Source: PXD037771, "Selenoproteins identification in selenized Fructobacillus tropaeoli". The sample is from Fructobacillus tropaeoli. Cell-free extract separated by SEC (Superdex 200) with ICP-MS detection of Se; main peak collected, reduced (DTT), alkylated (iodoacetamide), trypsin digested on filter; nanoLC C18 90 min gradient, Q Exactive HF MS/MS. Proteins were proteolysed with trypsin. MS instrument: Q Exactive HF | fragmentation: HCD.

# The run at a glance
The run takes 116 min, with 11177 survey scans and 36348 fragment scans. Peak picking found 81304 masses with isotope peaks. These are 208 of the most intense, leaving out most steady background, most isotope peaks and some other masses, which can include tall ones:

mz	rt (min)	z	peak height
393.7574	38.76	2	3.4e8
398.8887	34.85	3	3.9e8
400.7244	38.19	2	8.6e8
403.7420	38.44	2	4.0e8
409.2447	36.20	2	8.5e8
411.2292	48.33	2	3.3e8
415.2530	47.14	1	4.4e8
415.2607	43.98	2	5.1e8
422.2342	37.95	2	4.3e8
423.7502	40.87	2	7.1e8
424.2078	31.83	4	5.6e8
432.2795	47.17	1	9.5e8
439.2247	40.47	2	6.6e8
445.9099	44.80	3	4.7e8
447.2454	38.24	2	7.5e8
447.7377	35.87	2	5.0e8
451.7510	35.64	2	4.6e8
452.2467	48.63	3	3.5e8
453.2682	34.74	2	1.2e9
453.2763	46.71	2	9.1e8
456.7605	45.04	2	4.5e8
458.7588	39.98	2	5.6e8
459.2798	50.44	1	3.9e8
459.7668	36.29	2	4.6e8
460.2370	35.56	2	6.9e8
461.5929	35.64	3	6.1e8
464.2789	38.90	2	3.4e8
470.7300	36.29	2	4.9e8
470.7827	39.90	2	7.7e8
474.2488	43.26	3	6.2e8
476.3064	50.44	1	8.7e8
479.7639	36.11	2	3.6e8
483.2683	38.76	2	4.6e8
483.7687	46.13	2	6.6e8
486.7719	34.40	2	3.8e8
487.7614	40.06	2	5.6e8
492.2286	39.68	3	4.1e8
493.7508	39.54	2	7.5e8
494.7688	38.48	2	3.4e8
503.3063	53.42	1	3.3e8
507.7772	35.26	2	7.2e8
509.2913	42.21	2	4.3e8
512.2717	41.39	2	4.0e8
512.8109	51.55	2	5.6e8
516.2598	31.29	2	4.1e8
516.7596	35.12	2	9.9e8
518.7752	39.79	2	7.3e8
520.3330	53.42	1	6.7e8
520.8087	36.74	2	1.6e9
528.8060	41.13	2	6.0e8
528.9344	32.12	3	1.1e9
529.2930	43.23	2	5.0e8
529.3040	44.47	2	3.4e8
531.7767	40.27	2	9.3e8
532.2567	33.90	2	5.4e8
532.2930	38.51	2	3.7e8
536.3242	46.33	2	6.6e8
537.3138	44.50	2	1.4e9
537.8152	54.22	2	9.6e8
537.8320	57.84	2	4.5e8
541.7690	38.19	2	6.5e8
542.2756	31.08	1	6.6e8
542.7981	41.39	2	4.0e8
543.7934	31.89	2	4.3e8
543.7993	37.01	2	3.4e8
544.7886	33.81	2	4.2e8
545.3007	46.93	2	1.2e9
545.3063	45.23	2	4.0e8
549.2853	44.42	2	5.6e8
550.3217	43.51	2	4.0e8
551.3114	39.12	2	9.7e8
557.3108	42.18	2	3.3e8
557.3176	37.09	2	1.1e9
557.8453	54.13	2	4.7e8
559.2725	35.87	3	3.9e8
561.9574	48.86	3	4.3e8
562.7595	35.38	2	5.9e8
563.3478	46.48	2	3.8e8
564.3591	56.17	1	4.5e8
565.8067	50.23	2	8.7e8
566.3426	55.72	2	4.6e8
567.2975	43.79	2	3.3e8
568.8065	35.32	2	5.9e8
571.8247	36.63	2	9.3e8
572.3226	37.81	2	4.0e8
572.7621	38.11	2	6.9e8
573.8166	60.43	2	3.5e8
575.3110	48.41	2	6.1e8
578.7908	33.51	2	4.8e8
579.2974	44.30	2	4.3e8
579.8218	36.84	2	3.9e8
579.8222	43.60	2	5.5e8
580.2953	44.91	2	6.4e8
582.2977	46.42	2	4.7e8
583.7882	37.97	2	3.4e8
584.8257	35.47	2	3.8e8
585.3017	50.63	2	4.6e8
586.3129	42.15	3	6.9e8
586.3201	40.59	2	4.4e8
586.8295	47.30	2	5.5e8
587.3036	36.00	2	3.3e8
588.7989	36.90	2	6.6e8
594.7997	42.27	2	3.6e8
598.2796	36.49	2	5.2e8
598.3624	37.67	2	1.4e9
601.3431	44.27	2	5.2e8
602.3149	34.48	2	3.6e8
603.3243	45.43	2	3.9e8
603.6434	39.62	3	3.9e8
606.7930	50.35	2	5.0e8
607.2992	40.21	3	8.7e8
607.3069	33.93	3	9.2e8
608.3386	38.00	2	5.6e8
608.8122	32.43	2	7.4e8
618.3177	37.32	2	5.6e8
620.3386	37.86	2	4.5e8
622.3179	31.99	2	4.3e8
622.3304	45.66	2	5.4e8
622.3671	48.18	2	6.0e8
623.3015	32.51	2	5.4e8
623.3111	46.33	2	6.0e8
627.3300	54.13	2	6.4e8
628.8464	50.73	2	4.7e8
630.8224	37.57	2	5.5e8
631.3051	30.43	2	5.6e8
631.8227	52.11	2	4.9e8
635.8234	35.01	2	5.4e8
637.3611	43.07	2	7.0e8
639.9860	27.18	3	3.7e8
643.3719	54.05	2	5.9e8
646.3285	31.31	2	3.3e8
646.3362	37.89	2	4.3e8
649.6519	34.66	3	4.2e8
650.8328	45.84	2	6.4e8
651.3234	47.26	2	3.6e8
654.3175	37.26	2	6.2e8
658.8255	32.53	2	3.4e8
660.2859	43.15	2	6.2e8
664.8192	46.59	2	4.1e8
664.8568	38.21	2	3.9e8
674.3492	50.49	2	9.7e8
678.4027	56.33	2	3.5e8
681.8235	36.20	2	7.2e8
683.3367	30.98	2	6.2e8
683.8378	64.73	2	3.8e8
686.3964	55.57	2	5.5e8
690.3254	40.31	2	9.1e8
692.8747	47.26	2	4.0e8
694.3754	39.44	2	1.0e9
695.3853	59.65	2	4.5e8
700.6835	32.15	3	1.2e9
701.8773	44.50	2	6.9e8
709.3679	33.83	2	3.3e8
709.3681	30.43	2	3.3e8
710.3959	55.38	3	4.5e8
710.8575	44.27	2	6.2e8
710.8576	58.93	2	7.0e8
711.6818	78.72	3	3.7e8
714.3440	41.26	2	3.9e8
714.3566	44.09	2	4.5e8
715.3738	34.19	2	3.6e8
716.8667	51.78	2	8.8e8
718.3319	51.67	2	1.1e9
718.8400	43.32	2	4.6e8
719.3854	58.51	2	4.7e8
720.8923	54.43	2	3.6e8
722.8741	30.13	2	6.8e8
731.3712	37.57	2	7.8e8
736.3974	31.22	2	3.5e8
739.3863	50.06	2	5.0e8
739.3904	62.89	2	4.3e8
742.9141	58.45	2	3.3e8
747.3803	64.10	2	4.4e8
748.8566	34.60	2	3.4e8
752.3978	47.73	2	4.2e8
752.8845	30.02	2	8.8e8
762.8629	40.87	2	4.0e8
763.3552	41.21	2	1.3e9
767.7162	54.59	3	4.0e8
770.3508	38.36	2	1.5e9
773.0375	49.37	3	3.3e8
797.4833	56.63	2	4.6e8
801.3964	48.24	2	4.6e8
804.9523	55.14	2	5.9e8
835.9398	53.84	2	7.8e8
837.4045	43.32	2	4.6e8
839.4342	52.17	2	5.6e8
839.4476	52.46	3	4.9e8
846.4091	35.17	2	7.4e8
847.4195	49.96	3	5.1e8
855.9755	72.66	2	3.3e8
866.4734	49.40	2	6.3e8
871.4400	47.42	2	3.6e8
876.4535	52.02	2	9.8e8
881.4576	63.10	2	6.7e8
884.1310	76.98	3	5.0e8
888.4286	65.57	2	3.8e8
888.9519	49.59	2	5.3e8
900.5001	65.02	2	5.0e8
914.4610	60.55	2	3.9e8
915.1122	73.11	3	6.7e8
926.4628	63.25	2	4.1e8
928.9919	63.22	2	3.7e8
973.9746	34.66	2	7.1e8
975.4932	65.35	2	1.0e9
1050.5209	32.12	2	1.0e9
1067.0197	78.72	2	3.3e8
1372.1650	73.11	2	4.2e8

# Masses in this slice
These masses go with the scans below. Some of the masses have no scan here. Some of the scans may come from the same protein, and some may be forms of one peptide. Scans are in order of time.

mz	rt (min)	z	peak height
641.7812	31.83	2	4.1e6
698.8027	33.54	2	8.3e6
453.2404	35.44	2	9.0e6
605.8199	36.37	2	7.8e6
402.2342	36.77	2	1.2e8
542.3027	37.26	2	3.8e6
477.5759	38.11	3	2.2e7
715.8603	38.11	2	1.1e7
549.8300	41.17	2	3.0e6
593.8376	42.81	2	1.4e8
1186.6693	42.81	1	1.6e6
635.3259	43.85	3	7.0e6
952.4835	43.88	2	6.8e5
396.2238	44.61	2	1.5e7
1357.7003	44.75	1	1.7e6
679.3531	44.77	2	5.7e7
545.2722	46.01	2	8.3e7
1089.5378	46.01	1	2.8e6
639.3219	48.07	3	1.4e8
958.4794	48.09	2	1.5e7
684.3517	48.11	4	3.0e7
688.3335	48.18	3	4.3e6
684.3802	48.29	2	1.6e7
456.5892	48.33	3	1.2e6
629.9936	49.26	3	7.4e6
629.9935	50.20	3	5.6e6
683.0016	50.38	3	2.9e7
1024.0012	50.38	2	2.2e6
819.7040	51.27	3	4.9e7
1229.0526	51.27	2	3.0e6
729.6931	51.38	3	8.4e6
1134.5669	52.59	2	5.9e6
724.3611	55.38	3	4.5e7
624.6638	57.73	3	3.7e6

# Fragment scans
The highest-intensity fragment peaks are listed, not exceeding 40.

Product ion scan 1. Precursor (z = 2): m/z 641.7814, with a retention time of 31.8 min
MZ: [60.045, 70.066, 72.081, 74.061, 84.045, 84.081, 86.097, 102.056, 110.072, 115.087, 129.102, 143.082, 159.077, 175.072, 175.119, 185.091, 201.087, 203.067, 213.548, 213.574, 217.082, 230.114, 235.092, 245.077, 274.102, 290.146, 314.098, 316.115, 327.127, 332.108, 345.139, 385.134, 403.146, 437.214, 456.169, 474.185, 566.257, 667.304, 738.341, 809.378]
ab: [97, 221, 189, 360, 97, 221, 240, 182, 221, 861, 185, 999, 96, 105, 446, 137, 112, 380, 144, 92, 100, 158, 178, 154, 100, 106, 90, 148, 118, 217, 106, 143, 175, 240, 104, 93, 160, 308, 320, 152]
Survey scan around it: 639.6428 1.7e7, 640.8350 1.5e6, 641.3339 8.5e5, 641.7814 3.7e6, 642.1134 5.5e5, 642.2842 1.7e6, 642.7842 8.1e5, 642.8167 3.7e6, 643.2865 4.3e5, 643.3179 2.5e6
Annotated peaks:
- y1 +R, 175.119
- y2 +D, 290.146
- y3 +F, 437.214
- y4 +E, 566.257
- y5 +T, 667.304
- y6 +A, 738.341
- y7 +A, 809.378
- b2 +AA, 143.082
- b3 +S, 230.114
- b4 +D, 345.139
- b5 +E, 474.185
- b4-H2O, 327.127
- b5-H2O, 456.169
- a2, 115.087
- internal AS, 159.077
- internal SD-CO, 175.072
- internal EA, 201.087
- internal SD, 203.067
- internal DE-CO, 217.082
- internal DE, 245.077
- internal ASD, 274.102
- internal SDE-H2O, 314.098
- internal DEA, 316.115
- internal SDE, 332.108
- internal ASDE, 403.146
- S immonium, 60.045
- T immonium, 74.061
- E-H2O immonium, 84.045
- E immonium, 102.056
ID: AASDEAATEFDR (0.99)

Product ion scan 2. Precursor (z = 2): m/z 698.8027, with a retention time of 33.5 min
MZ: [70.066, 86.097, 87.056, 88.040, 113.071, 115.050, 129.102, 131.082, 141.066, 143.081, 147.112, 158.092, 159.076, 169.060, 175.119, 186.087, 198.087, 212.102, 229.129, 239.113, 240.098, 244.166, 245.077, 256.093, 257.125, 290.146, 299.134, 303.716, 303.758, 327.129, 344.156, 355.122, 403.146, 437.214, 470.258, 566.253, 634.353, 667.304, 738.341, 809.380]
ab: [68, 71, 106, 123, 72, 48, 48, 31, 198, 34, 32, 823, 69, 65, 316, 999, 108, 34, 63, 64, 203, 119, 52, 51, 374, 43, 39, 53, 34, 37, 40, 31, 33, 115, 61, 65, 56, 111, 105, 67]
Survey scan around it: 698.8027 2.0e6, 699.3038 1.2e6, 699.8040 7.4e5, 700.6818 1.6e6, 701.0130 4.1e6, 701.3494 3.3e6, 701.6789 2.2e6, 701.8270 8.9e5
Compared with scan 1, the neutral mass is about 114.04 Da heavier. The peaks in common include that scan's y1, y2, y3, y4, y5, y6 and y7. Shifted by that mass: scan 1's b2 to 257.125 (b3 here), b3 to 344.156 (b4 here).
Annotated peaks:
- y1 +R, 175.119
- y2 +D, 290.146
- y3 +F, 437.214
- y4 +E, 566.253
- y5 +T, 667.304
- y6 +A, 738.341
- y7 +A, 809.380
- b2 +NA, 186.087
- b3 +A, 257.125
- b4 +S, 344.156
- b2-NH3, 169.060
- b3-H2O, 239.113
- b3-NH3, 240.098
- b4-NH3, 327.129
- a1, 87.056
- a2, 158.092
- a3, 229.129
- internal AS-CO, 131.082
- internal AS-H2O, 141.066
- internal AA, 143.081
- internal AS, 159.076
- internal DE, 245.077
- internal ASDE, 403.146
- D immonium, 88.040
ID: NAASDEAATEFDR (0.99)

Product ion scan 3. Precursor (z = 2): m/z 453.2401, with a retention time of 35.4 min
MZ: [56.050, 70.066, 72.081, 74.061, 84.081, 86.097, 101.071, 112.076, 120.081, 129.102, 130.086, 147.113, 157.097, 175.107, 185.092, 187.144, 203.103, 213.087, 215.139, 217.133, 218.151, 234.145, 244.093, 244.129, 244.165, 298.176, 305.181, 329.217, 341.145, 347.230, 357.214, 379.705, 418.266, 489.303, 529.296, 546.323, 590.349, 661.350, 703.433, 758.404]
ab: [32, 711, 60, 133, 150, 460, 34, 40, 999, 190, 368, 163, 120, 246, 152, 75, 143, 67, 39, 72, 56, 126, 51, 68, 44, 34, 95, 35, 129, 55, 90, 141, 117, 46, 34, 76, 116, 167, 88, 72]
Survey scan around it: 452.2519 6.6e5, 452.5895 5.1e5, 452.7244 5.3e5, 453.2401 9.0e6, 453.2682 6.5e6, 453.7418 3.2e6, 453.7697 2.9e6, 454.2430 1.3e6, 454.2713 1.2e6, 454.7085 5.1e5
Annotated peaks:
- y1 +K, 147.113
- y2 +A, 218.151
- y3 +S, 305.181
- y4 +L, 418.266
- y5 +Q, 546.323
- y6 +D, 661.350
- y7 +P, 758.404
- y7++, 379.705
- y1-H2O, 129.102
- y1-NH3, 130.086
- y5-NH3, 529.296
- a2, 217.133
- internal PD-CO, 185.092
- internal PD, 213.087
- internal DQ, 244.093
- internal PDQ, 341.145
- P immonium, 70.066
- K-NH3 immonium, 84.081
- L/I immonium, 86.097
- Q immonium, 101.071
- F immonium, 120.081
ID: FPDQLSAK (0.99)
Likely interfering peptide: TTLTAAISK, 2+, precursor 453.27. Ions: b2 203.103, y2 234.145, y3 347.230, y5 489.303, y6 590.349, y7 703.433

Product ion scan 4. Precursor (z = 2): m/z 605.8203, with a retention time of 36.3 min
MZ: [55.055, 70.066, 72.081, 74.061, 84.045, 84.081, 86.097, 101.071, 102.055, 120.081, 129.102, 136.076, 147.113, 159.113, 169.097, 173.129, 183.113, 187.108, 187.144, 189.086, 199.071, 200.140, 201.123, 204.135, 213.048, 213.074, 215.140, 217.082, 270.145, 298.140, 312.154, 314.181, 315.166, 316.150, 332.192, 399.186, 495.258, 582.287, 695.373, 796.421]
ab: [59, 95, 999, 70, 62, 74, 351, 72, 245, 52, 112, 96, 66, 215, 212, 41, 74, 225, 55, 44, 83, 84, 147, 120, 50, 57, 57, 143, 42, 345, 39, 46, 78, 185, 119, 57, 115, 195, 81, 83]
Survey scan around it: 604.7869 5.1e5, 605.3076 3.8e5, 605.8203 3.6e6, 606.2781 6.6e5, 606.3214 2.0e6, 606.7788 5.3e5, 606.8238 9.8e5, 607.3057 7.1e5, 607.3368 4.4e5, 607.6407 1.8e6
Annotated peaks:
- y1 +K, 147.113
- y2 +G, 204.135
- y3 +Q, 332.192
- y4 +Y, 495.258
- y5 +S, 582.287
- y6 +L, 695.373
- y7 +T, 796.421
- b2 +VS, 187.108
- b3 +E, 316.150
- y1-H2O, 129.102
- y3-H2O, 314.181
- y3-NH3, 315.166
- b2-H2O, 169.097
- b3-H2O, 298.140
- a2, 159.113
- internal VT-CO, 173.129
- internal VT-H2O, 183.113
- internal TL-CO, 187.144
- internal SE-CO, 189.086
- internal SE-H2O, 199.071
- internal VT, 201.123
- internal TL, 215.140
- internal SE, 217.082
- V immonium, 72.081
- T immonium, 74.061
- E-H2O immonium, 84.045
- K-NH3 immonium, 84.081
- L/I immonium, 86.097
- Q immonium, 101.071
- E immonium, 102.055
- Y immonium, 136.076
ID: VSEVTLSYQGK (0.99)

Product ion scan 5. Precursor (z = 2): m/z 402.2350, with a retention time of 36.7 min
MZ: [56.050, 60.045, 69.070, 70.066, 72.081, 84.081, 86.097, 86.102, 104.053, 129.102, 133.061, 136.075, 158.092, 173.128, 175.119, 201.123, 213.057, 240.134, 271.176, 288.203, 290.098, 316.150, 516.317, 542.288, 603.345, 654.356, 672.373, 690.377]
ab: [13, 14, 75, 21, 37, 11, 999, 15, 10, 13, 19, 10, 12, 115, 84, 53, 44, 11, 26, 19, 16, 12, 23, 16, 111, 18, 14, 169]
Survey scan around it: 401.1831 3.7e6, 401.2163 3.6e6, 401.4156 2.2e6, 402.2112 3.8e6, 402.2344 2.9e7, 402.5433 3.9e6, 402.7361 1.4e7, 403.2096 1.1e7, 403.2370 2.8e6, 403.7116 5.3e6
Annotated peaks:
- y1 +R, 175.119
- y2 +L, 288.203
- y4 +DI, 516.317
- y5 +S, 603.345
- y6 +S, 690.377
- b2 +IS, 201.123
- y1-NH3, 158.092
- y2-NH3, 271.176
- y6-H2O, 672.373
- a2, 173.128
- internal SSD, 290.098
- internal SDI, 316.150
- S immonium, 60.045
- L/I immonium, 86.097
ID: ISSDILR (0.99)

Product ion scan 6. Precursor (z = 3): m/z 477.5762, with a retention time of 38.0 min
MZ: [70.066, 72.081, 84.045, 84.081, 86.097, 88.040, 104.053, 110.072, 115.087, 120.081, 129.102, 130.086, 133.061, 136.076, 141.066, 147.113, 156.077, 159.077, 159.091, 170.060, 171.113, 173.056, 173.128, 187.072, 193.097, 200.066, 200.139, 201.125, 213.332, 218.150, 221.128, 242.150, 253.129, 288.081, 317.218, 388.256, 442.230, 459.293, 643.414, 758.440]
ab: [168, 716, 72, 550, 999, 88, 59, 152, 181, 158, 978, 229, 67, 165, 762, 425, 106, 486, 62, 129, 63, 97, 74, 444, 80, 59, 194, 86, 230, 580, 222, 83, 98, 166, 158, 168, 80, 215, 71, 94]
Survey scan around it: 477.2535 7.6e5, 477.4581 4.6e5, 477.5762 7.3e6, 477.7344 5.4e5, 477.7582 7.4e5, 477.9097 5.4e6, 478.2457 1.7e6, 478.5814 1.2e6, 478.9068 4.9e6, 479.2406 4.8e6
Annotated peaks:
- y1 +K, 147.113
- y2 +A, 218.150
- y3 +V, 317.218
- y4 +A, 388.256
- y5 +A, 459.293
- y7 +AL, 643.414
- y8 +D, 758.440
- b2 +AD, 187.072
- y1-H2O, 129.102
- y1-NH3, 130.086
- y2-H2O, 200.139
- y2-NH3, 201.125
- a2, 159.077
- internal AV, 171.113
- internal DG, 173.056
- internal AAV, 242.150
- internal DGD, 288.081
- V immonium, 72.081
- K-NH3 immonium, 84.081
- L/I immonium, 86.097
- D immonium, 88.040
ID: ADGDDAKDALAAVAK (0.99)

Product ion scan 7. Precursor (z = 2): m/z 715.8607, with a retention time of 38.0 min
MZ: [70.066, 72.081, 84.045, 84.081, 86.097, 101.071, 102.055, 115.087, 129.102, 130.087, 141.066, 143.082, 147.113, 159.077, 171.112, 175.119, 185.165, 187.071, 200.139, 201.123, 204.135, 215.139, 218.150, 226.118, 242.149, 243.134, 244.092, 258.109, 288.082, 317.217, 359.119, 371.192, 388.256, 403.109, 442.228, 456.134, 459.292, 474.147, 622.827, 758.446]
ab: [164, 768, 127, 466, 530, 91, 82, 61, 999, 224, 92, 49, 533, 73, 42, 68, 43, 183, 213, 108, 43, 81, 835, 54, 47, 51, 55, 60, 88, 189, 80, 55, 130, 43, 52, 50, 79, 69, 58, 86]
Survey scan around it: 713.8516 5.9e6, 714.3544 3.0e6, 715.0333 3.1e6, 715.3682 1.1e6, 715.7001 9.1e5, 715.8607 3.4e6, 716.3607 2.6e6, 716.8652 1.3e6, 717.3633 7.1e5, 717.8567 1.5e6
Same neutral mass as scan 6, in a different charge state and at about the same time. Shared peaks include scan 6's b2, y1, y2, y3, y4, y5 and y8.
Annotated peaks:
- y1 +K, 147.113
- y2 +A, 218.150
- y3 +V, 317.217
- y4 +A, 388.256
- y5 +A, 459.292
- y8 +DAL, 758.446
- y13++, 622.827
- b2 +AD, 187.071
- b3 +G, 244.092
- b4 +D, 359.119
- b5 +D, 474.147
- y1-H2O, 129.102
- y1-NH3, 130.087
- y2-H2O, 200.139
- y2-NH3, 201.123
- b5-H2O, 456.134
- a2, 159.077
- internal AA-CO, 115.087
- internal AA, 143.082
- internal AV, 171.112
- internal AAV, 242.149
- internal DGD, 288.082
- internal DALA, 371.192
- internal DGDD, 403.109
- V immonium, 72.081
- K-NH3 immonium, 84.081
- L/I immonium, 86.097
ID: ADGDDAKDALAAVAK (0.99)

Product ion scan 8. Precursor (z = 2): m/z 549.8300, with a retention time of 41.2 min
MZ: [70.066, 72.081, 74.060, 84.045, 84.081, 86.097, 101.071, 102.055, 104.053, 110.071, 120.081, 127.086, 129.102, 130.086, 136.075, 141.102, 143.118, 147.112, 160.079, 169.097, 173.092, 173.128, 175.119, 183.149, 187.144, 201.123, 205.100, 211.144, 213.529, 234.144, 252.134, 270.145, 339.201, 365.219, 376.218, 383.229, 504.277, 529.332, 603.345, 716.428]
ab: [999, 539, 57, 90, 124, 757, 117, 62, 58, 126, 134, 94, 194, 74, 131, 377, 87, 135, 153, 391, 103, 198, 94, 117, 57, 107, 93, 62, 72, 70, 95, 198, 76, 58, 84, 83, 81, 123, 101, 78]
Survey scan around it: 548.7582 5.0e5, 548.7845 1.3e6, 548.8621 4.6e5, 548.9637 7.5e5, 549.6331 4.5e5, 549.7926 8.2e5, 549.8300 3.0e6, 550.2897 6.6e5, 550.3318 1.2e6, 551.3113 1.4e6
Annotated peaks:
- y1 +K, 147.112
- y2 +S, 234.144
- y4 +AA, 376.218
- y5 +Q, 504.277
- y6 +V, 603.345
- y7 +L, 716.428
- b2 +PA, 169.097
- b3 +T, 270.145
- b4 +L, 383.229
- y1-H2O, 129.102
- y1-NH3, 130.086
- b3-H2O, 252.134
- b4-H2O, 365.219
- a2, 141.102
- internal AT, 173.092
- P immonium, 70.066
- V immonium, 72.081
- T immonium, 74.060
- Q-NH3 immonium, 84.045
- K-NH3 immonium, 84.081
- L/I immonium, 86.097
- Q immonium, 101.071
ID: PATLLVQAASK (0.99)

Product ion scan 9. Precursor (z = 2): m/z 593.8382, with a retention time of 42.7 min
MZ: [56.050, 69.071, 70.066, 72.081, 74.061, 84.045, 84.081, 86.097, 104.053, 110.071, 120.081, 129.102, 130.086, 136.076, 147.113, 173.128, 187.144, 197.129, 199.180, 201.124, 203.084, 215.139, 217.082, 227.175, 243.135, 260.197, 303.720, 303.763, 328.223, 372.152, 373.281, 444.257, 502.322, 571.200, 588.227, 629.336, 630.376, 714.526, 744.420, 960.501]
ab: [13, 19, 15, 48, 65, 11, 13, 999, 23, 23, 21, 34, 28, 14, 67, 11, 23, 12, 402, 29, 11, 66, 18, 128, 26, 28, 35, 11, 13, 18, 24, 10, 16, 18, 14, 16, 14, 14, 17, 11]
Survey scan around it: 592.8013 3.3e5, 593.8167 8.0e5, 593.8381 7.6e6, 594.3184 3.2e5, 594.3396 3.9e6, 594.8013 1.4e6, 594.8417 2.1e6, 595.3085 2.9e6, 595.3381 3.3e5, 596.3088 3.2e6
Annotated peaks:
- y1 +K, 147.113
- y2 +I, 260.197
- y3 +I, 373.281
- y4 +E, 502.322
- y6 +GA, 630.376
- y7 +N, 744.420
- y9 +TD, 960.501
- b2 +IL, 227.175
- b3 +T, 328.223
- y1-H2O, 129.102
- y1-NH3, 130.086
- a2, 199.180
- internal LT-CO, 187.144
- internal LT-H2O, 197.129
- internal LT, 215.139
- internal TD, 217.082
- internal EI, 243.135
- internal NGAE, 372.152
- T immonium, 74.061
- E-H2O immonium, 84.045
- K-NH3 immonium, 84.081
- L/I immonium, 86.097
ID: ILTDNGAEIIK (0.99)

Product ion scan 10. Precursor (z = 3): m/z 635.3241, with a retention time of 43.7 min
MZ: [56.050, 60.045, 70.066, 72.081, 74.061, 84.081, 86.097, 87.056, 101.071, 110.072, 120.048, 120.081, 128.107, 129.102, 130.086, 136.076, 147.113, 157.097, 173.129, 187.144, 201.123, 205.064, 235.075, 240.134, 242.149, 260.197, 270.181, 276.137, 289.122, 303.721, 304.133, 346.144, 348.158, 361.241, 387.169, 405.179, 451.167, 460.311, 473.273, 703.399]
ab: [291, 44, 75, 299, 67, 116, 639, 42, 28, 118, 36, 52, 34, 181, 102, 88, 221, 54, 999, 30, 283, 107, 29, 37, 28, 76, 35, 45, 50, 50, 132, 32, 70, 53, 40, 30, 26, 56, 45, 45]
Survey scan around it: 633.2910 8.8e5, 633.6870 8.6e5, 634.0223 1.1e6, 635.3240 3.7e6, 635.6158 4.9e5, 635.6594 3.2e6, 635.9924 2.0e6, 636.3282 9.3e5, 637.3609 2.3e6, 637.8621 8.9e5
Annotated peaks:
- y1 +K, 147.113
- y1++, 74.061
- y2 +I, 260.197
- y3 +T, 361.241
- y4 +V, 460.311
- y7 +GAD, 703.399
- b2 +SI, 201.123
- b3 +M[+15.9949], 348.158
- b4 +G, 405.179
- y1-H2O, 129.102
- y1-NH3, 130.086
- b4-H2O, 387.169
- a1, 60.045
- a2, 173.129
- internal GV, 157.097
- internal M[+15.9949]G, 205.064
- internal M[+15.9949]S, 235.075
- internal LGV, 270.181
- internal M[+15.9949]GV, 304.133
- internal M[+15.9949]GVM[+15.9949], 451.167
- V immonium, 72.081
- K-NH3 immonium, 84.081
- L/I immonium, 86.097
- H immonium, 110.072
ID: SIM[+15.9949]GVM[+15.9949]SLGVGHGADVTIK (0.90)

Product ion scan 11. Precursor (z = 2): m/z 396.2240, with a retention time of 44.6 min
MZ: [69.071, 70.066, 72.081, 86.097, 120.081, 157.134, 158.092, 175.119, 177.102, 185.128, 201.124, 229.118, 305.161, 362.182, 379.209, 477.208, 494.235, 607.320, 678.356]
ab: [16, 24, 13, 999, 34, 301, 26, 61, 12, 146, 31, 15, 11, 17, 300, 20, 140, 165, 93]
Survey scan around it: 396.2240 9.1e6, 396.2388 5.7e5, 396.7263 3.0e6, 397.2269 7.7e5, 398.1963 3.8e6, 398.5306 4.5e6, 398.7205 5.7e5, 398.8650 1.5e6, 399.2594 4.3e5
Annotated peaks:
- y1 +R, 175.119
- y3 +GF, 379.209
- y4 +D, 494.235
- y5 +I, 607.320
- y6 +A, 678.356
- b2 +LA, 185.128
- y1-NH3, 158.092
- y2-NH3, 305.161
- y3-NH3, 362.182
- y4-NH3, 477.208
- a2, 157.134
- internal ID-CO, 201.124
- internal ID, 229.118
- L/I immonium, 86.097
- F immonium, 120.081
ID: LAIDGFR (0.99)

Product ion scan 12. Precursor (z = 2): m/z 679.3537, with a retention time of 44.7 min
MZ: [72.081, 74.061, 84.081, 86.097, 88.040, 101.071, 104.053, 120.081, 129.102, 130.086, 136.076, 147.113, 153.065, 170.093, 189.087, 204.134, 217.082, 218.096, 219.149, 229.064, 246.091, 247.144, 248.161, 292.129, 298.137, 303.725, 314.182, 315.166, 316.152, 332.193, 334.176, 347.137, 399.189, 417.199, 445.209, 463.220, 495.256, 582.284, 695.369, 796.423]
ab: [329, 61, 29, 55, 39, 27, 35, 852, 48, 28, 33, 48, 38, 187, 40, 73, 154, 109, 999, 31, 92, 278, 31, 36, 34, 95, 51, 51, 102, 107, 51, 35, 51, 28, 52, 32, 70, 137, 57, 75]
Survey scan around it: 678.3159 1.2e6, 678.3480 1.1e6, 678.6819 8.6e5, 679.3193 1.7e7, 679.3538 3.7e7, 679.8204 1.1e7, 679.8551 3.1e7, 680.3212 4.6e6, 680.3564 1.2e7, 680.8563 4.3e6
Against scan 4, this peptide measures about 147.07 Da heavier. Shared peaks include scan 4's y1, y2, y3, y4, y5, y6 and y7. Moved by the same mass: that scan's b2 to 334.176 (b3 here), b3 to 463.220 (b4 here).
Annotated peaks:
- y1 +K, 147.113
- y2 +G, 204.134
- y3 +Q, 332.193
- y4 +Y, 495.256
- y5 +S, 582.284
- y6 +L, 695.369
- y7 +T, 796.423
- b2 +FV, 247.144
- b3 +S, 334.176
- b4 +E, 463.220
- y1-H2O, 129.102
- y1-NH3, 130.086
- y3-H2O, 314.182
- y3-NH3, 315.166
- b4-H2O, 445.209
- a2, 219.149
- internal SE-CO, 189.087
- internal SE, 217.082
- internal YQ, 292.129
- internal VSE-H2O, 298.137
- internal VSE, 316.152
- internal SEVT, 417.199
- V immonium, 72.081
- T immonium, 74.061
- K-NH3 immonium, 84.081
- L/I immonium, 86.097
- Q immonium, 101.071
- F immonium, 120.081
- Y immonium, 136.076
ID: FVSEVTLSYQGK (0.99)

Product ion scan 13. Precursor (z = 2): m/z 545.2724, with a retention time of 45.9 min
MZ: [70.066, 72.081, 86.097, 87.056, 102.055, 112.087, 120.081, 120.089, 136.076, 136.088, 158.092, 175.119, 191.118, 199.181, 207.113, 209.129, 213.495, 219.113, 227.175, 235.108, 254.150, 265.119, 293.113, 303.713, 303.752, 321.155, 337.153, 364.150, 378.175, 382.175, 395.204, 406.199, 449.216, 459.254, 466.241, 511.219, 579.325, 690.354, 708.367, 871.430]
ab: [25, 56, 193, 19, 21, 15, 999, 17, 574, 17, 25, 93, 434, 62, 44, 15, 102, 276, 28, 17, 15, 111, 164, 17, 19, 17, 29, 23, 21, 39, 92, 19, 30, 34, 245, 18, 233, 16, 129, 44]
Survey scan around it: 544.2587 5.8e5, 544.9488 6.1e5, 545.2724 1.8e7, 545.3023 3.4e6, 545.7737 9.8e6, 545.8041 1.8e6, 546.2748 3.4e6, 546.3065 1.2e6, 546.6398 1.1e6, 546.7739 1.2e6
Annotated peaks:
- y1 +R, 175.119
- y3 +GY, 395.204
- y4 +A, 466.241
- y5 +I, 579.325
- y6 +E, 708.367
- y7 +Y, 871.430
- b2 +FA, 219.113
- b3 +Y, 382.175
- b4 +E, 511.219
- y1-NH3, 158.092
- y2-NH3, 321.155
- y3-NH3, 378.175
- y4-NH3, 449.216
- y6-H2O, 690.354
- a2, 191.118
- internal AY-CO, 207.113
- internal AY, 235.108
- internal YE-CO, 265.119
- internal YE, 293.113
- internal AYE, 364.150
- internal YEI, 406.199
- L/I immonium, 86.097
- E immonium, 102.055
- R-NH3 immonium, 112.087
- F immonium, 120.081
- Y immonium, 136.076
ID: FAYEIAGYR (0.99)

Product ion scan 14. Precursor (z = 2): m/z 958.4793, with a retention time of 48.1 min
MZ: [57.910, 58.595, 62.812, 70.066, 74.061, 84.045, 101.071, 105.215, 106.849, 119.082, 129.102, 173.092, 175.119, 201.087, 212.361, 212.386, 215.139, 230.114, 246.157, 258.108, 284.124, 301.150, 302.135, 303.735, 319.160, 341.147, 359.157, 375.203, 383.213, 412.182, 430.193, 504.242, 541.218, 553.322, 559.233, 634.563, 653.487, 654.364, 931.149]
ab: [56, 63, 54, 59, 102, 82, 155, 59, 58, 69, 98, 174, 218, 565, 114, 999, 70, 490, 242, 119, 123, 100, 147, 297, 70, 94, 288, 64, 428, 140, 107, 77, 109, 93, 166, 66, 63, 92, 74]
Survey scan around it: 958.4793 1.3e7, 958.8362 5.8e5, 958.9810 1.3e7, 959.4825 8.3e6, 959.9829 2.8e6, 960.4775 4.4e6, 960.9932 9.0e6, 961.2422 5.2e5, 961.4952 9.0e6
Annotated peaks:
- y1 +R, 175.119
- y2 +A, 246.157
- y3 +H, 383.213
- y5 +GI, 553.322
- y6 +T, 654.364
- b2 +AE, 201.087
- b3 +T, 302.135
- b4 +Q, 430.193
- b5 +E, 559.233
- b3-H2O, 284.124
- b4-H2O, 412.182
- b5-H2O, 541.218
- a2, 173.092
- internal TQ, 230.114
- internal QE, 258.108
- internal ETQ-H2O, 341.147
- internal ETQ, 359.157
- internal FNI, 375.203
- internal EFNI, 504.242
- T immonium, 74.061
- E-H2O immonium, 84.045
- Q immonium, 101.071
ID: AETQEFNIISETGIHAR (0.99)

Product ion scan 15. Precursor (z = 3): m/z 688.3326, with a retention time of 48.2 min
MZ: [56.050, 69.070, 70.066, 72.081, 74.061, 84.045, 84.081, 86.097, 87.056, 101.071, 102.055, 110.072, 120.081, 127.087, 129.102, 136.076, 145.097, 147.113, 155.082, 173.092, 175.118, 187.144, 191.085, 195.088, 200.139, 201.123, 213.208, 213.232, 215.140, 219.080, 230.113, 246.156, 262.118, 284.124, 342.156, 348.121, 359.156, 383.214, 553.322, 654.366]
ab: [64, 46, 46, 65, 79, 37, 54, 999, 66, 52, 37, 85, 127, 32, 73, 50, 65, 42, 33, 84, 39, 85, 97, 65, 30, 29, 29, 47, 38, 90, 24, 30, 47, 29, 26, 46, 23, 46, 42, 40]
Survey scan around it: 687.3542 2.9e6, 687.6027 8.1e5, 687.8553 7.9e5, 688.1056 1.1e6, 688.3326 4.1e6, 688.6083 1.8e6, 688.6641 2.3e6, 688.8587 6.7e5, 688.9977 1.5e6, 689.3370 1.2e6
Against scan 14, this peptide measures about 147.03 Da heavier. Recurring here: that scan's y1, y2, y3, y5 and y6. Moved by the same mass: scan 14's b2 to 348.121 (b3 here).
Annotated peaks:
- y1 +R, 175.118
- y2 +A, 246.156
- y3 +H, 383.214
- y5 +GI, 553.322
- y6 +T, 654.366
- b2 +M[+15.9949]A, 219.080
- b3 +E, 348.121
- b2-CH4SO, 155.082
- b3-CH4SO, 284.124
- a2, 191.085
- internal IS, 201.123
- internal TQ, 230.113
- internal FN, 262.118
- internal ETQ, 359.156
- T immonium, 74.061
- E-H2O immonium, 84.045
- L/I immonium, 86.097
- N immonium, 87.056
- Q immonium, 101.071
- E immonium, 102.055
- H immonium, 110.072
- F immonium, 120.081
ID: M[+15.9949]AETQEFNIISETGIHAR (0.75) or something else (0.25)

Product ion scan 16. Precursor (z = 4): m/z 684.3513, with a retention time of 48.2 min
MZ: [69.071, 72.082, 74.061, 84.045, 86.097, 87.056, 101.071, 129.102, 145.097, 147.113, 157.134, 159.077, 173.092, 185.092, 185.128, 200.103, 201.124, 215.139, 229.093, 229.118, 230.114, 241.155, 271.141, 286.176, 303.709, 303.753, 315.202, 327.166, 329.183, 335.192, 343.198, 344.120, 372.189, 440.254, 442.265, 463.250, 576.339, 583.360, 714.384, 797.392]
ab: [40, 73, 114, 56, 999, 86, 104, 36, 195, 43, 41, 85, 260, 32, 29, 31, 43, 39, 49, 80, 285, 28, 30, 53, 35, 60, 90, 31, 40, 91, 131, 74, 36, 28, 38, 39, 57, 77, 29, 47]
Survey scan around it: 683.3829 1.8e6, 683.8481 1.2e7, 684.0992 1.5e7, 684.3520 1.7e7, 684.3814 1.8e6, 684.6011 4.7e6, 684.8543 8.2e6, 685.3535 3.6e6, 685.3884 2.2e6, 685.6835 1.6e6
Annotated peaks: none made
ID: unassigned

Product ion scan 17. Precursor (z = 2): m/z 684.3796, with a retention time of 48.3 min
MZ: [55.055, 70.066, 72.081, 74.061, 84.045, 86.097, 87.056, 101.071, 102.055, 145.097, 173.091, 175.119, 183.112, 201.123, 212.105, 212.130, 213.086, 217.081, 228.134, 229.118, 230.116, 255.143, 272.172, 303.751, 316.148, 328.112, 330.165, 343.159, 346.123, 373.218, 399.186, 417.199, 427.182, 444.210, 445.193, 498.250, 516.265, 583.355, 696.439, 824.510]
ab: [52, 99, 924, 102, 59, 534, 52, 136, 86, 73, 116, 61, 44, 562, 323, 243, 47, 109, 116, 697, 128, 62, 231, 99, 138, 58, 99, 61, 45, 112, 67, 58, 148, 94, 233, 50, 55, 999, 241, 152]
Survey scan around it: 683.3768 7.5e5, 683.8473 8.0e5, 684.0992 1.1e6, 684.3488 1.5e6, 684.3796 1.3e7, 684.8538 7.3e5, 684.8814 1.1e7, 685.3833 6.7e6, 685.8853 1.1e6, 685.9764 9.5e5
Annotated peaks:
- y1 +R, 175.119
- y2 +P, 272.172
- y3 +T, 373.218
- y5 +PI, 583.355
- y6 +L, 696.439
- b2 +VE, 229.118
- b3 +T, 330.165
- b4 +D, 445.193
- y2-NH3, 255.143
- b4-H2O, 427.182
- a2, 201.123
- a4, 417.199
- internal TD, 217.081
- internal VQ, 228.134
- internal TDV, 316.148
- internal ETD-H2O, 328.112
- internal DVQ, 343.159
- internal ETD, 346.123
- internal TDVQ, 444.210
- P immonium, 70.066
- V immonium, 72.081
- T immonium, 74.061
- E-H2O immonium, 84.045
- L/I immonium, 86.097
- Q immonium, 101.071
- E immonium, 102.055
ID: VETDVQLPITPR (0.99)

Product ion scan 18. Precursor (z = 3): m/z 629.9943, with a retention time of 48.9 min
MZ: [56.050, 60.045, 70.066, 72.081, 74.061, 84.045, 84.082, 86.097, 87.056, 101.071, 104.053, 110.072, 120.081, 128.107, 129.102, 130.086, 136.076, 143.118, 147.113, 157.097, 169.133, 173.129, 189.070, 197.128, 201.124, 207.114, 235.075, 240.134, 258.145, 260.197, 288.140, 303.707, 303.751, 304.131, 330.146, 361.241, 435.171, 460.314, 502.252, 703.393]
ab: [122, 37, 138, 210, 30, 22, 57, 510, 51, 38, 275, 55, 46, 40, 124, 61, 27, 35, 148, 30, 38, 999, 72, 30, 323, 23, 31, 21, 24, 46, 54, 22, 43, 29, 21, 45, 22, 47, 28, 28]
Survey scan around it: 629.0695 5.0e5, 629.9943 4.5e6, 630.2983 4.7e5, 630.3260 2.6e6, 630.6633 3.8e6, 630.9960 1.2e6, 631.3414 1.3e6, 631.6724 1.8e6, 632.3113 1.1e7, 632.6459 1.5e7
Annotated peaks:
- y1 +K, 147.113
- y1++, 74.061
- y2 +I, 260.197
- y3 +T, 361.241
- y4 +V, 460.314
- y7 +GAD, 703.393
- b2 +SI, 201.124
- y1-H2O, 129.102
- y1-NH3, 130.086
- b3-H2O, 330.146
- a1, 60.045
- a2, 173.129
- internal GV, 157.097
- internal SLG-H2O, 240.134
- internal SLG, 258.145
- internal GVM, 288.140
- internal M[+15.9949]GV, 304.131
- internal M[+15.9949]GVM, 435.171
- V immonium, 72.081
- K-NH3 immonium, 84.082
- L/I immonium, 86.097
- M immonium, 104.053
- H immonium, 110.072
ID: SIM[+15.9949]GVMSLGVGHGADVTIK (0.45) or SIMGVM[+15.9949]SLGVGHGADVTIK (0.40)
The fragments leave the site open.

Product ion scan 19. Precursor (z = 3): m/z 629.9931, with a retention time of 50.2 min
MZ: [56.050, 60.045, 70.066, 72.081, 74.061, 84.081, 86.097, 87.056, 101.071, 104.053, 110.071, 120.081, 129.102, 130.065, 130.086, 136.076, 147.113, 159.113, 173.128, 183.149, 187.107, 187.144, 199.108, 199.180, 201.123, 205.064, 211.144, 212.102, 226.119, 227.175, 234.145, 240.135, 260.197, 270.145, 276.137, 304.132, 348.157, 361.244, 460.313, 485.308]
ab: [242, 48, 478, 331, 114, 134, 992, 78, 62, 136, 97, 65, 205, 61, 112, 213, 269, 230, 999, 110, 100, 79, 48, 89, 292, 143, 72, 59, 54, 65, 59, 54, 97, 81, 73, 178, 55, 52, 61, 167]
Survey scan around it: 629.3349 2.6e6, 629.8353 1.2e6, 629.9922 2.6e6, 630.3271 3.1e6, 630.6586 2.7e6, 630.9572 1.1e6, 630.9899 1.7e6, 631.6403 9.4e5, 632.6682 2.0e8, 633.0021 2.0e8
Relative to scan 10, this peptide measures about 15.99 Da lighter. The peaks in common include scan 10's b2, b3, y1, y1++, y2, y3 and y4.
Annotated peaks:
- y1 +K, 147.113
- y1++, 74.061
- y2 +I, 260.197
- y3 +T, 361.244
- y4 +V, 460.313
- b2 +SI, 201.123
- b3 +M[+15.9949], 348.157
- y1-H2O, 129.102
- y1-NH3, 130.086
- a1, 60.045
- a2, 173.128
- internal M[+15.9949]G, 205.064
- internal M[+15.9949]GV, 304.132
- V immonium, 72.081
- K-NH3 immonium, 84.081
- L/I immonium, 86.097
- M immonium, 104.053
- H immonium, 110.071
ID: SIM[+15.9949]GVMSLGVGHGADVTIK (0.70) or SIMGVM[+15.9949]SLGVGHGADVTIK (0.20)
The fragments leave the site open.

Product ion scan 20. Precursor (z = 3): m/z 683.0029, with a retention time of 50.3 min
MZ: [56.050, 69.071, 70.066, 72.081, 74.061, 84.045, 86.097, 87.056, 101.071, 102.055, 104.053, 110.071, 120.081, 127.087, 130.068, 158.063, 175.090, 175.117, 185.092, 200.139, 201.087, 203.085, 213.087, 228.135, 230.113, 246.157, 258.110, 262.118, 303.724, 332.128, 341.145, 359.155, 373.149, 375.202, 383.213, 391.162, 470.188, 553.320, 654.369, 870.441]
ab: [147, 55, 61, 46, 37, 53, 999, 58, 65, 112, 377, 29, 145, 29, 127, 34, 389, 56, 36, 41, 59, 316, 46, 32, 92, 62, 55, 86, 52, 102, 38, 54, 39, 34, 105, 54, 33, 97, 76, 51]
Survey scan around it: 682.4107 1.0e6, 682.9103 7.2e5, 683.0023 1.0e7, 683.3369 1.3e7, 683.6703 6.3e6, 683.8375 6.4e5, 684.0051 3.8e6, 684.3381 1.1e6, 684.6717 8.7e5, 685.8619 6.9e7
Relative to scan 14, this peptide measures about 131.04 Da heavier. Shared peaks include that scan's y1, y2, y3, y5 and y6. Shifted by that mass: scan 14's b2 to 332.128 (b3 here).
Annotated peaks:
- y1 +R, 175.117
- y2 +A, 246.157
- y3 +H, 383.213
- y5 +GI, 553.320
- y6 +T, 654.369
- y8 +SE, 870.441
- b2 +MA, 203.085
- b3 +E, 332.128
- a2, 175.090
- internal NI-CO, 200.139
- internal AE, 201.087
- internal NI, 228.135
- internal TQ, 230.113
- internal QE, 258.110
- internal FN, 262.118
- internal ETQ-H2O, 341.145
- internal ETQ, 359.155
- internal EFN-H2O, 373.149
- internal FNI, 375.202
- internal EFN, 391.162
- T immonium, 74.061
- E-H2O immonium, 84.045
- L/I immonium, 86.097
- N immonium, 87.056
- Q immonium, 101.071
- E immonium, 102.055
- M immonium, 104.053
- H immonium, 110.071
- F immonium, 120.081
ID: MAETQEFNIISETGIHAR (0.90)

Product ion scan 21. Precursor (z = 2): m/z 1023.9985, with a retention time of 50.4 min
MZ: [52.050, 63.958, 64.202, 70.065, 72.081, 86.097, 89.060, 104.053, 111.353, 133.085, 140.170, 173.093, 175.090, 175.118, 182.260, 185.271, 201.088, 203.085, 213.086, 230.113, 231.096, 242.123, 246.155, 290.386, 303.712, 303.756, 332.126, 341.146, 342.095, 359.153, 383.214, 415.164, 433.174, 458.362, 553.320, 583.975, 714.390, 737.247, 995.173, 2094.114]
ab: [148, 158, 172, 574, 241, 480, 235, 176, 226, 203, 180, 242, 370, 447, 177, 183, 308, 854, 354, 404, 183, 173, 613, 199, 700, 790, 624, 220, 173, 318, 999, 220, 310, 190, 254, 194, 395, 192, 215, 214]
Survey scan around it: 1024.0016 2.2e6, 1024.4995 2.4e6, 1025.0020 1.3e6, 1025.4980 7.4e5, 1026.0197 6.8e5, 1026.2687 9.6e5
Same neutral mass as scan 20, in a different charge state and at about the same time. The peaks in common include scan 20's b2, b3, y1, y2, y3 and y5.
Annotated peaks:
- y1 +R, 175.118
- y2 +A, 246.155
- y3 +H, 383.214
- y5 +GI, 553.320
- b2 +MA, 203.085
- b3 +E, 332.126
- b4 +T, 433.174
- b4-H2O, 415.164
- a2, 175.090
- internal AE-CO, 173.093
- internal AE, 201.088
- internal ET-H2O, 213.086
- internal TQ, 230.113
- internal ET, 231.096
- internal ETQ-H2O, 341.146
- internal ETQ, 359.153
- L/I immonium, 86.097
- M immonium, 104.053
ID: MAETQEFNIISETGIHAR (0.90)

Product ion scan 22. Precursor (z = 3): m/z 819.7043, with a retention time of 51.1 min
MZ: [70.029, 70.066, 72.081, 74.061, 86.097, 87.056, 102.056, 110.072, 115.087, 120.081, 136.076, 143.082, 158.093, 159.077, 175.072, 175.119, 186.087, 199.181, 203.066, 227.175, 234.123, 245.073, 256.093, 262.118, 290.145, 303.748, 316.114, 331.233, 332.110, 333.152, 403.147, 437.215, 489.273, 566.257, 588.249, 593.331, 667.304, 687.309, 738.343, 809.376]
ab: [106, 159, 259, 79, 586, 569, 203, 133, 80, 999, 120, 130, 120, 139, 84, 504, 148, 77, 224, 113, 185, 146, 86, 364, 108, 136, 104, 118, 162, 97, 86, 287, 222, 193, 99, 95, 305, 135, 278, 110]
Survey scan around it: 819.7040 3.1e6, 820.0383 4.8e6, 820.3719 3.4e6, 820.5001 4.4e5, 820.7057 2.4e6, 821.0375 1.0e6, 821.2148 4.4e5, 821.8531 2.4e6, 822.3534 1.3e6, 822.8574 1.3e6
Compared with scan 2, this peptide measures about 1060.50 Da heavier. The peaks in common include scan 2's y1, y2, y3, y4, y5, y6 and y7.
Annotated peaks:
- y1 +R, 175.119
- y2 +D, 290.145
- y3 +F, 437.215
- y4 +E, 566.257
- y5 +T, 667.304
- y6 +A, 738.343
- y7 +A, 809.376
- b6, 687.309
- y1-NH3, 158.093
- a1, 102.056
- a2, 159.077
- internal AA-CO, 115.087
- internal AA, 143.082
- internal SD-CO, 175.072
- internal NA, 186.087
- internal SD, 203.066
- internal NF-CO, 234.123
- internal NF, 262.118
- internal DEA, 316.114
- internal SDE, 332.110
- internal ASDE, 403.147
- V immonium, 72.081
- T immonium, 74.061
- L/I immonium, 86.097
- N immonium, 87.056
- H immonium, 110.072
- F immonium, 120.081
- Y immonium, 136.076
ID: EGTYHVINFNAASDEAATEFDR (0.90)

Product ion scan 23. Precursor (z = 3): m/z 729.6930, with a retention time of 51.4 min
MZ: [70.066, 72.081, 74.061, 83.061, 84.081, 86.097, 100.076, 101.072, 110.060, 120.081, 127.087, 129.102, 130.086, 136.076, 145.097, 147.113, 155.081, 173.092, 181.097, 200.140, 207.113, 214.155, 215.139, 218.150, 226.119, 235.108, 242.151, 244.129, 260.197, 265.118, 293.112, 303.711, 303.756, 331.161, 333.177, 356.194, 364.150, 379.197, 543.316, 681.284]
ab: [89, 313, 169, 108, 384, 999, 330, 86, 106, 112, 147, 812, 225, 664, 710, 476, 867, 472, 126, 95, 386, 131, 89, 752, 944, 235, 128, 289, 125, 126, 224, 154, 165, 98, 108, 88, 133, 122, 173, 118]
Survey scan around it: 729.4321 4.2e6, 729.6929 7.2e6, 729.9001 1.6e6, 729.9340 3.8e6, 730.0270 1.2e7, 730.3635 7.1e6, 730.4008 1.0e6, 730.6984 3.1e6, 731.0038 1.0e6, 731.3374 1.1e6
Annotated peaks:
- y1 +K, 147.113
- y1++, 74.061
- y2 +A, 218.150
- y3 +D, 333.177
- b2 +AT, 173.092
- b3 +A, 244.129
- y1-H2O, 129.102
- y1-NH3, 130.086
- y2-H2O, 200.140
- b2-H2O, 155.081
- b3-H2O, 226.119
- a2, 145.097
- internal AY-CO, 207.113
- internal LT, 215.139
- internal AY, 235.108
- internal TY, 265.118
- internal YE, 293.112
- internal AYE, 364.150
- P immonium, 70.066
- K-NH3 immonium, 84.081
- L/I immonium, 86.097
- Y immonium, 136.076
ID: ATAYELTYIIRPDM[+15.9949]EADAK (0.90)

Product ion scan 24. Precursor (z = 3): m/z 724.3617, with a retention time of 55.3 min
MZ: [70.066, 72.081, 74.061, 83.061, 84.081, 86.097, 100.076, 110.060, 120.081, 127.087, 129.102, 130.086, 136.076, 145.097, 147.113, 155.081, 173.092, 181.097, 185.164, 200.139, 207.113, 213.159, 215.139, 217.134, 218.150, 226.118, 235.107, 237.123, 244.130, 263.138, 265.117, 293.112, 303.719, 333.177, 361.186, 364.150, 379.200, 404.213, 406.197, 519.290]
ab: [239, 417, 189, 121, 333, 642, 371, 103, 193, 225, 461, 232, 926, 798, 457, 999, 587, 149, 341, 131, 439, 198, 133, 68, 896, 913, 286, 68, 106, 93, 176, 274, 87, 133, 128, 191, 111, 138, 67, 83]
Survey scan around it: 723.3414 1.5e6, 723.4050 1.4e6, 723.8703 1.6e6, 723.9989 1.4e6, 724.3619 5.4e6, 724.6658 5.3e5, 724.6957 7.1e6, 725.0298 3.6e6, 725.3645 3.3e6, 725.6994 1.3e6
Relative to scan 23, this peptide measures about 15.99 Da lighter. The peaks in common include that scan's b2, b3, y1, y1++, y2 and y3.
Annotated peaks:
- y1 +K, 147.113
- y1++, 74.061
- y2 +A, 218.150
- y3 +D, 333.177
- y4 +A, 404.213
- b2 +AT, 173.092
- b3 +A, 244.130
- y1-H2O, 129.102
- y1-NH3, 130.086
- y2-H2O, 200.139
- b2-H2O, 155.081
- b3-H2O, 226.118
- a2, 145.097
- internal AY-CO, 207.113
- internal LT, 215.139
- internal AY, 235.107
- internal TY-CO, 237.123
- internal TY, 265.117
- internal YE, 293.112
- internal AYE, 364.150
- internal YEL, 406.197
- P immonium, 70.066
- K-NH3 immonium, 84.081
- L/I immonium, 86.097
- Y immonium, 136.076
ID: ATAYELTYIIRPDMEADAK (0.90)

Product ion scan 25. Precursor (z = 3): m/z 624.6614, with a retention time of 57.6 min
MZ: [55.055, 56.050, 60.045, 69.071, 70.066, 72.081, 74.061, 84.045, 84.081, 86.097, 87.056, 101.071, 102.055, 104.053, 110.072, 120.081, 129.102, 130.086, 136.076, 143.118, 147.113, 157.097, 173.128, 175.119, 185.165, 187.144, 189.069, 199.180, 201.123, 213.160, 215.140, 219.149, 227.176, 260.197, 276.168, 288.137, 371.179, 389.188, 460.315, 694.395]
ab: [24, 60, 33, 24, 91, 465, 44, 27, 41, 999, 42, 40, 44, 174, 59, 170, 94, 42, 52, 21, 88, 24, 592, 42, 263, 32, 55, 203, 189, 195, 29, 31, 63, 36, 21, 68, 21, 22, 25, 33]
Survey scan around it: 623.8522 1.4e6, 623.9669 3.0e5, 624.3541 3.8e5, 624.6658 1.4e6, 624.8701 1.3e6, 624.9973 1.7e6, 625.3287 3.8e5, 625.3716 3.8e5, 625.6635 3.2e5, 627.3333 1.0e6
Against scan 10, this peptide measures about 31.99 Da lighter. Shared peaks include scan 10's b2, y1, y1++, y2 and y4.
Annotated peaks:
- y1 +K, 147.113
- y1++, 74.061
- y2 +I, 260.197
- y4 +VT, 460.315
- b2 +SI, 201.123
- b4 +MG, 389.188
- y1-H2O, 129.102
- y1-NH3, 130.086
- b4-H2O, 371.179
- a1, 60.045
- a2, 173.128
- internal GV, 157.097
- internal TI-CO, 187.144
- internal MG, 189.069
- internal TI, 215.140
- internal MGV, 288.137
- V immonium, 72.081
- K-NH3 immonium, 84.081
- L/I immonium, 86.097
- M immonium, 104.053
- H immonium, 110.072
ID: SIMGVMSLGVGHGADVTIK (0.90)

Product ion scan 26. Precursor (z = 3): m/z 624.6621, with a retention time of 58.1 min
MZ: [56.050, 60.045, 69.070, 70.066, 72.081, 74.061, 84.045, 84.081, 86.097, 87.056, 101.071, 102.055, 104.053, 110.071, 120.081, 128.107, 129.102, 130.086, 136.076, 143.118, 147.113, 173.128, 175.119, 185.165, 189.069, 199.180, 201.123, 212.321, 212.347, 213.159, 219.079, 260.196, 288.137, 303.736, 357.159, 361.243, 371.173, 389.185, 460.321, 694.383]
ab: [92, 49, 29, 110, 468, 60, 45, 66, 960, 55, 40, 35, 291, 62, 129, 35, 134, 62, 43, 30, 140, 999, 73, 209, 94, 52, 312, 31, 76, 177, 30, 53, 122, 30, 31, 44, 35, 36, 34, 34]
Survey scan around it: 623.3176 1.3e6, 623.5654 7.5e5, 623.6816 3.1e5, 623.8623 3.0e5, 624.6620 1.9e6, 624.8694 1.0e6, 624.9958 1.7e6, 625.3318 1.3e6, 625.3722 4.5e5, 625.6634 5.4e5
Same precursor as scan 25. Shared peaks include that scan's b2, b4, y1, y1++, y2 and y4.
Annotated peaks:
- y1 +K, 147.113
- y1++, 74.061
- y2 +I, 260.196
- y3 +T, 361.243
- y4 +V, 460.321
- b2 +SI, 201.123
- b4 +MG, 389.185
- y1-H2O, 129.102
- y1-NH3, 130.086
- b4-H2O, 371.173
- a1, 60.045
- a2, 173.128
- internal MG, 189.069
- internal MS, 219.079
- internal MGV, 288.137
- V immonium, 72.081
- K-NH3 immonium, 84.081
- L/I immonium, 86.097
- M immonium, 104.053
- H immonium, 110.071
ID: SIMGVMSLGVGHGADVTIK (0.90)

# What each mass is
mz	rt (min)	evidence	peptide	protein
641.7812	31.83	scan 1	AASDEAATEFDR	rpsF
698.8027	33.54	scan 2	NAASDEAATEFDR	rpsF
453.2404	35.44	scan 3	FPDQLSAK	Uncharacterized protein (A0A3F3GXU4)
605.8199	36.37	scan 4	VSEVTLSYQGK	Phosphocarrier protein HPr (A0A3F3H1B3)
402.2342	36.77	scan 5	ISSDILR	rpsF
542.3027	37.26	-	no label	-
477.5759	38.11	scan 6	ADGDDAKDALAAVAK	Phosphocarrier protein HPr (A0A3F3H1B3)
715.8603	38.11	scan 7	ADGDDAKDALAAVAK	Phosphocarrier protein HPr (A0A3F3H1B3)
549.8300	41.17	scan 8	PATLLVQAASK	Phosphocarrier protein HPr (A0A3F3H1B3)
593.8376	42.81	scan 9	ILTDNGAEIIK	rpsF
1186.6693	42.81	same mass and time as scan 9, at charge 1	ILTDNGAEIIK	rpsF
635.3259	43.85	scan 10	SIM[+15.9949]GVM[+15.9949]SLGVGHGADVTIK	Phosphocarrier protein HPr (A0A3F3H1B3)
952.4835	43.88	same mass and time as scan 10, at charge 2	SIM[+15.9949]GVM[+15.9949]SLGVGHGADVTIK	Phosphocarrier protein HPr (A0A3F3H1B3)
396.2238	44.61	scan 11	LAIDGFR	Uncharacterized protein (A0A3F3GXU4)
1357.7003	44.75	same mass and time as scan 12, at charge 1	FVSEVTLSYQGK	Phosphocarrier protein HPr (A0A3F3H1B3)
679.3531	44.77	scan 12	FVSEVTLSYQGK	Phosphocarrier protein HPr (A0A3F3H1B3)
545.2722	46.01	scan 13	FAYEIAGYR	rpsF
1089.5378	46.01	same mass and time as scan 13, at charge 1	FAYEIAGYR	rpsF
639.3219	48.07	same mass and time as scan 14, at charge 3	AETQEFNIISETGIHAR	Phosphocarrier protein HPr (A0A3F3H1B3)
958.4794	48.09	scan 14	AETQEFNIISETGIHAR	Phosphocarrier protein HPr (A0A3F3H1B3)
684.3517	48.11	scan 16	no label	-
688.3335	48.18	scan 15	M[+15.9949]AETQEFNIISETGIHAR (uncertain)	Phosphocarrier protein HPr (A0A3F3H1B3), if the peptide is right
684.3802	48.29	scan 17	VETDVQLPITPR	Uncharacterized protein (A0A3F3GXU4)
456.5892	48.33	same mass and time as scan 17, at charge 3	VETDVQLPITPR	Uncharacterized protein (A0A3F3GXU4)
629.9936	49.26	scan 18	SIM[+15.9949]GVMSLGVGHGADVTIK (site uncertain)	Phosphocarrier protein HPr (A0A3F3H1B3)
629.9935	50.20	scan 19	SIM[+15.9949]GVMSLGVGHGADVTIK (site uncertain)	Phosphocarrier protein HPr (A0A3F3H1B3)
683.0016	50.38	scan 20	MAETQEFNIISETGIHAR	Phosphocarrier protein HPr (A0A3F3H1B3)
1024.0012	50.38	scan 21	MAETQEFNIISETGIHAR	Phosphocarrier protein HPr (A0A3F3H1B3)
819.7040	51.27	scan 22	EGTYHVINFNAASDEAATEFDR	rpsF
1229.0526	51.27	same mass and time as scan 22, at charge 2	EGTYHVINFNAASDEAATEFDR	rpsF
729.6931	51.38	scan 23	ATAYELTYIIRPDM[+15.9949]EADAK	rpsF
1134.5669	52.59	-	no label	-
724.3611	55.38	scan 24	ATAYELTYIIRPDMEADAK	rpsF
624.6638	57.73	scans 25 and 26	SIMGVMSLGVGHGADVTIK	Phosphocarrier protein HPr (A0A3F3H1B3)

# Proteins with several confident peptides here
- Scans 1, 2, 5, 9, 13, 22, 23 and 24: 7 peptides of Small ribosomal subunit protein bS6 (rpsF, A0A3F3HGK6). These scans cover residues 2-20, 30-40, 49-79 and 83-89 of its 98 residues.
- Scans 3, 11 and 17: 3 peptides of Uncharacterized protein (FTRO_0021300, A0A3F3GXU4). These scans cover residues 13-24 and 61-75 of its 81 residues.
- Scans 4, 6, 7, 8, 10, 12, 14, 18, 19, 20, 21, 25 and 26: 7 peptides of Phosphocarrier protein HPr (FTRO_0040660, A0A3F3H1B3). These scans cover residues 1-41 and 47-80 of its 89 residues. Scan 15 may belong here too.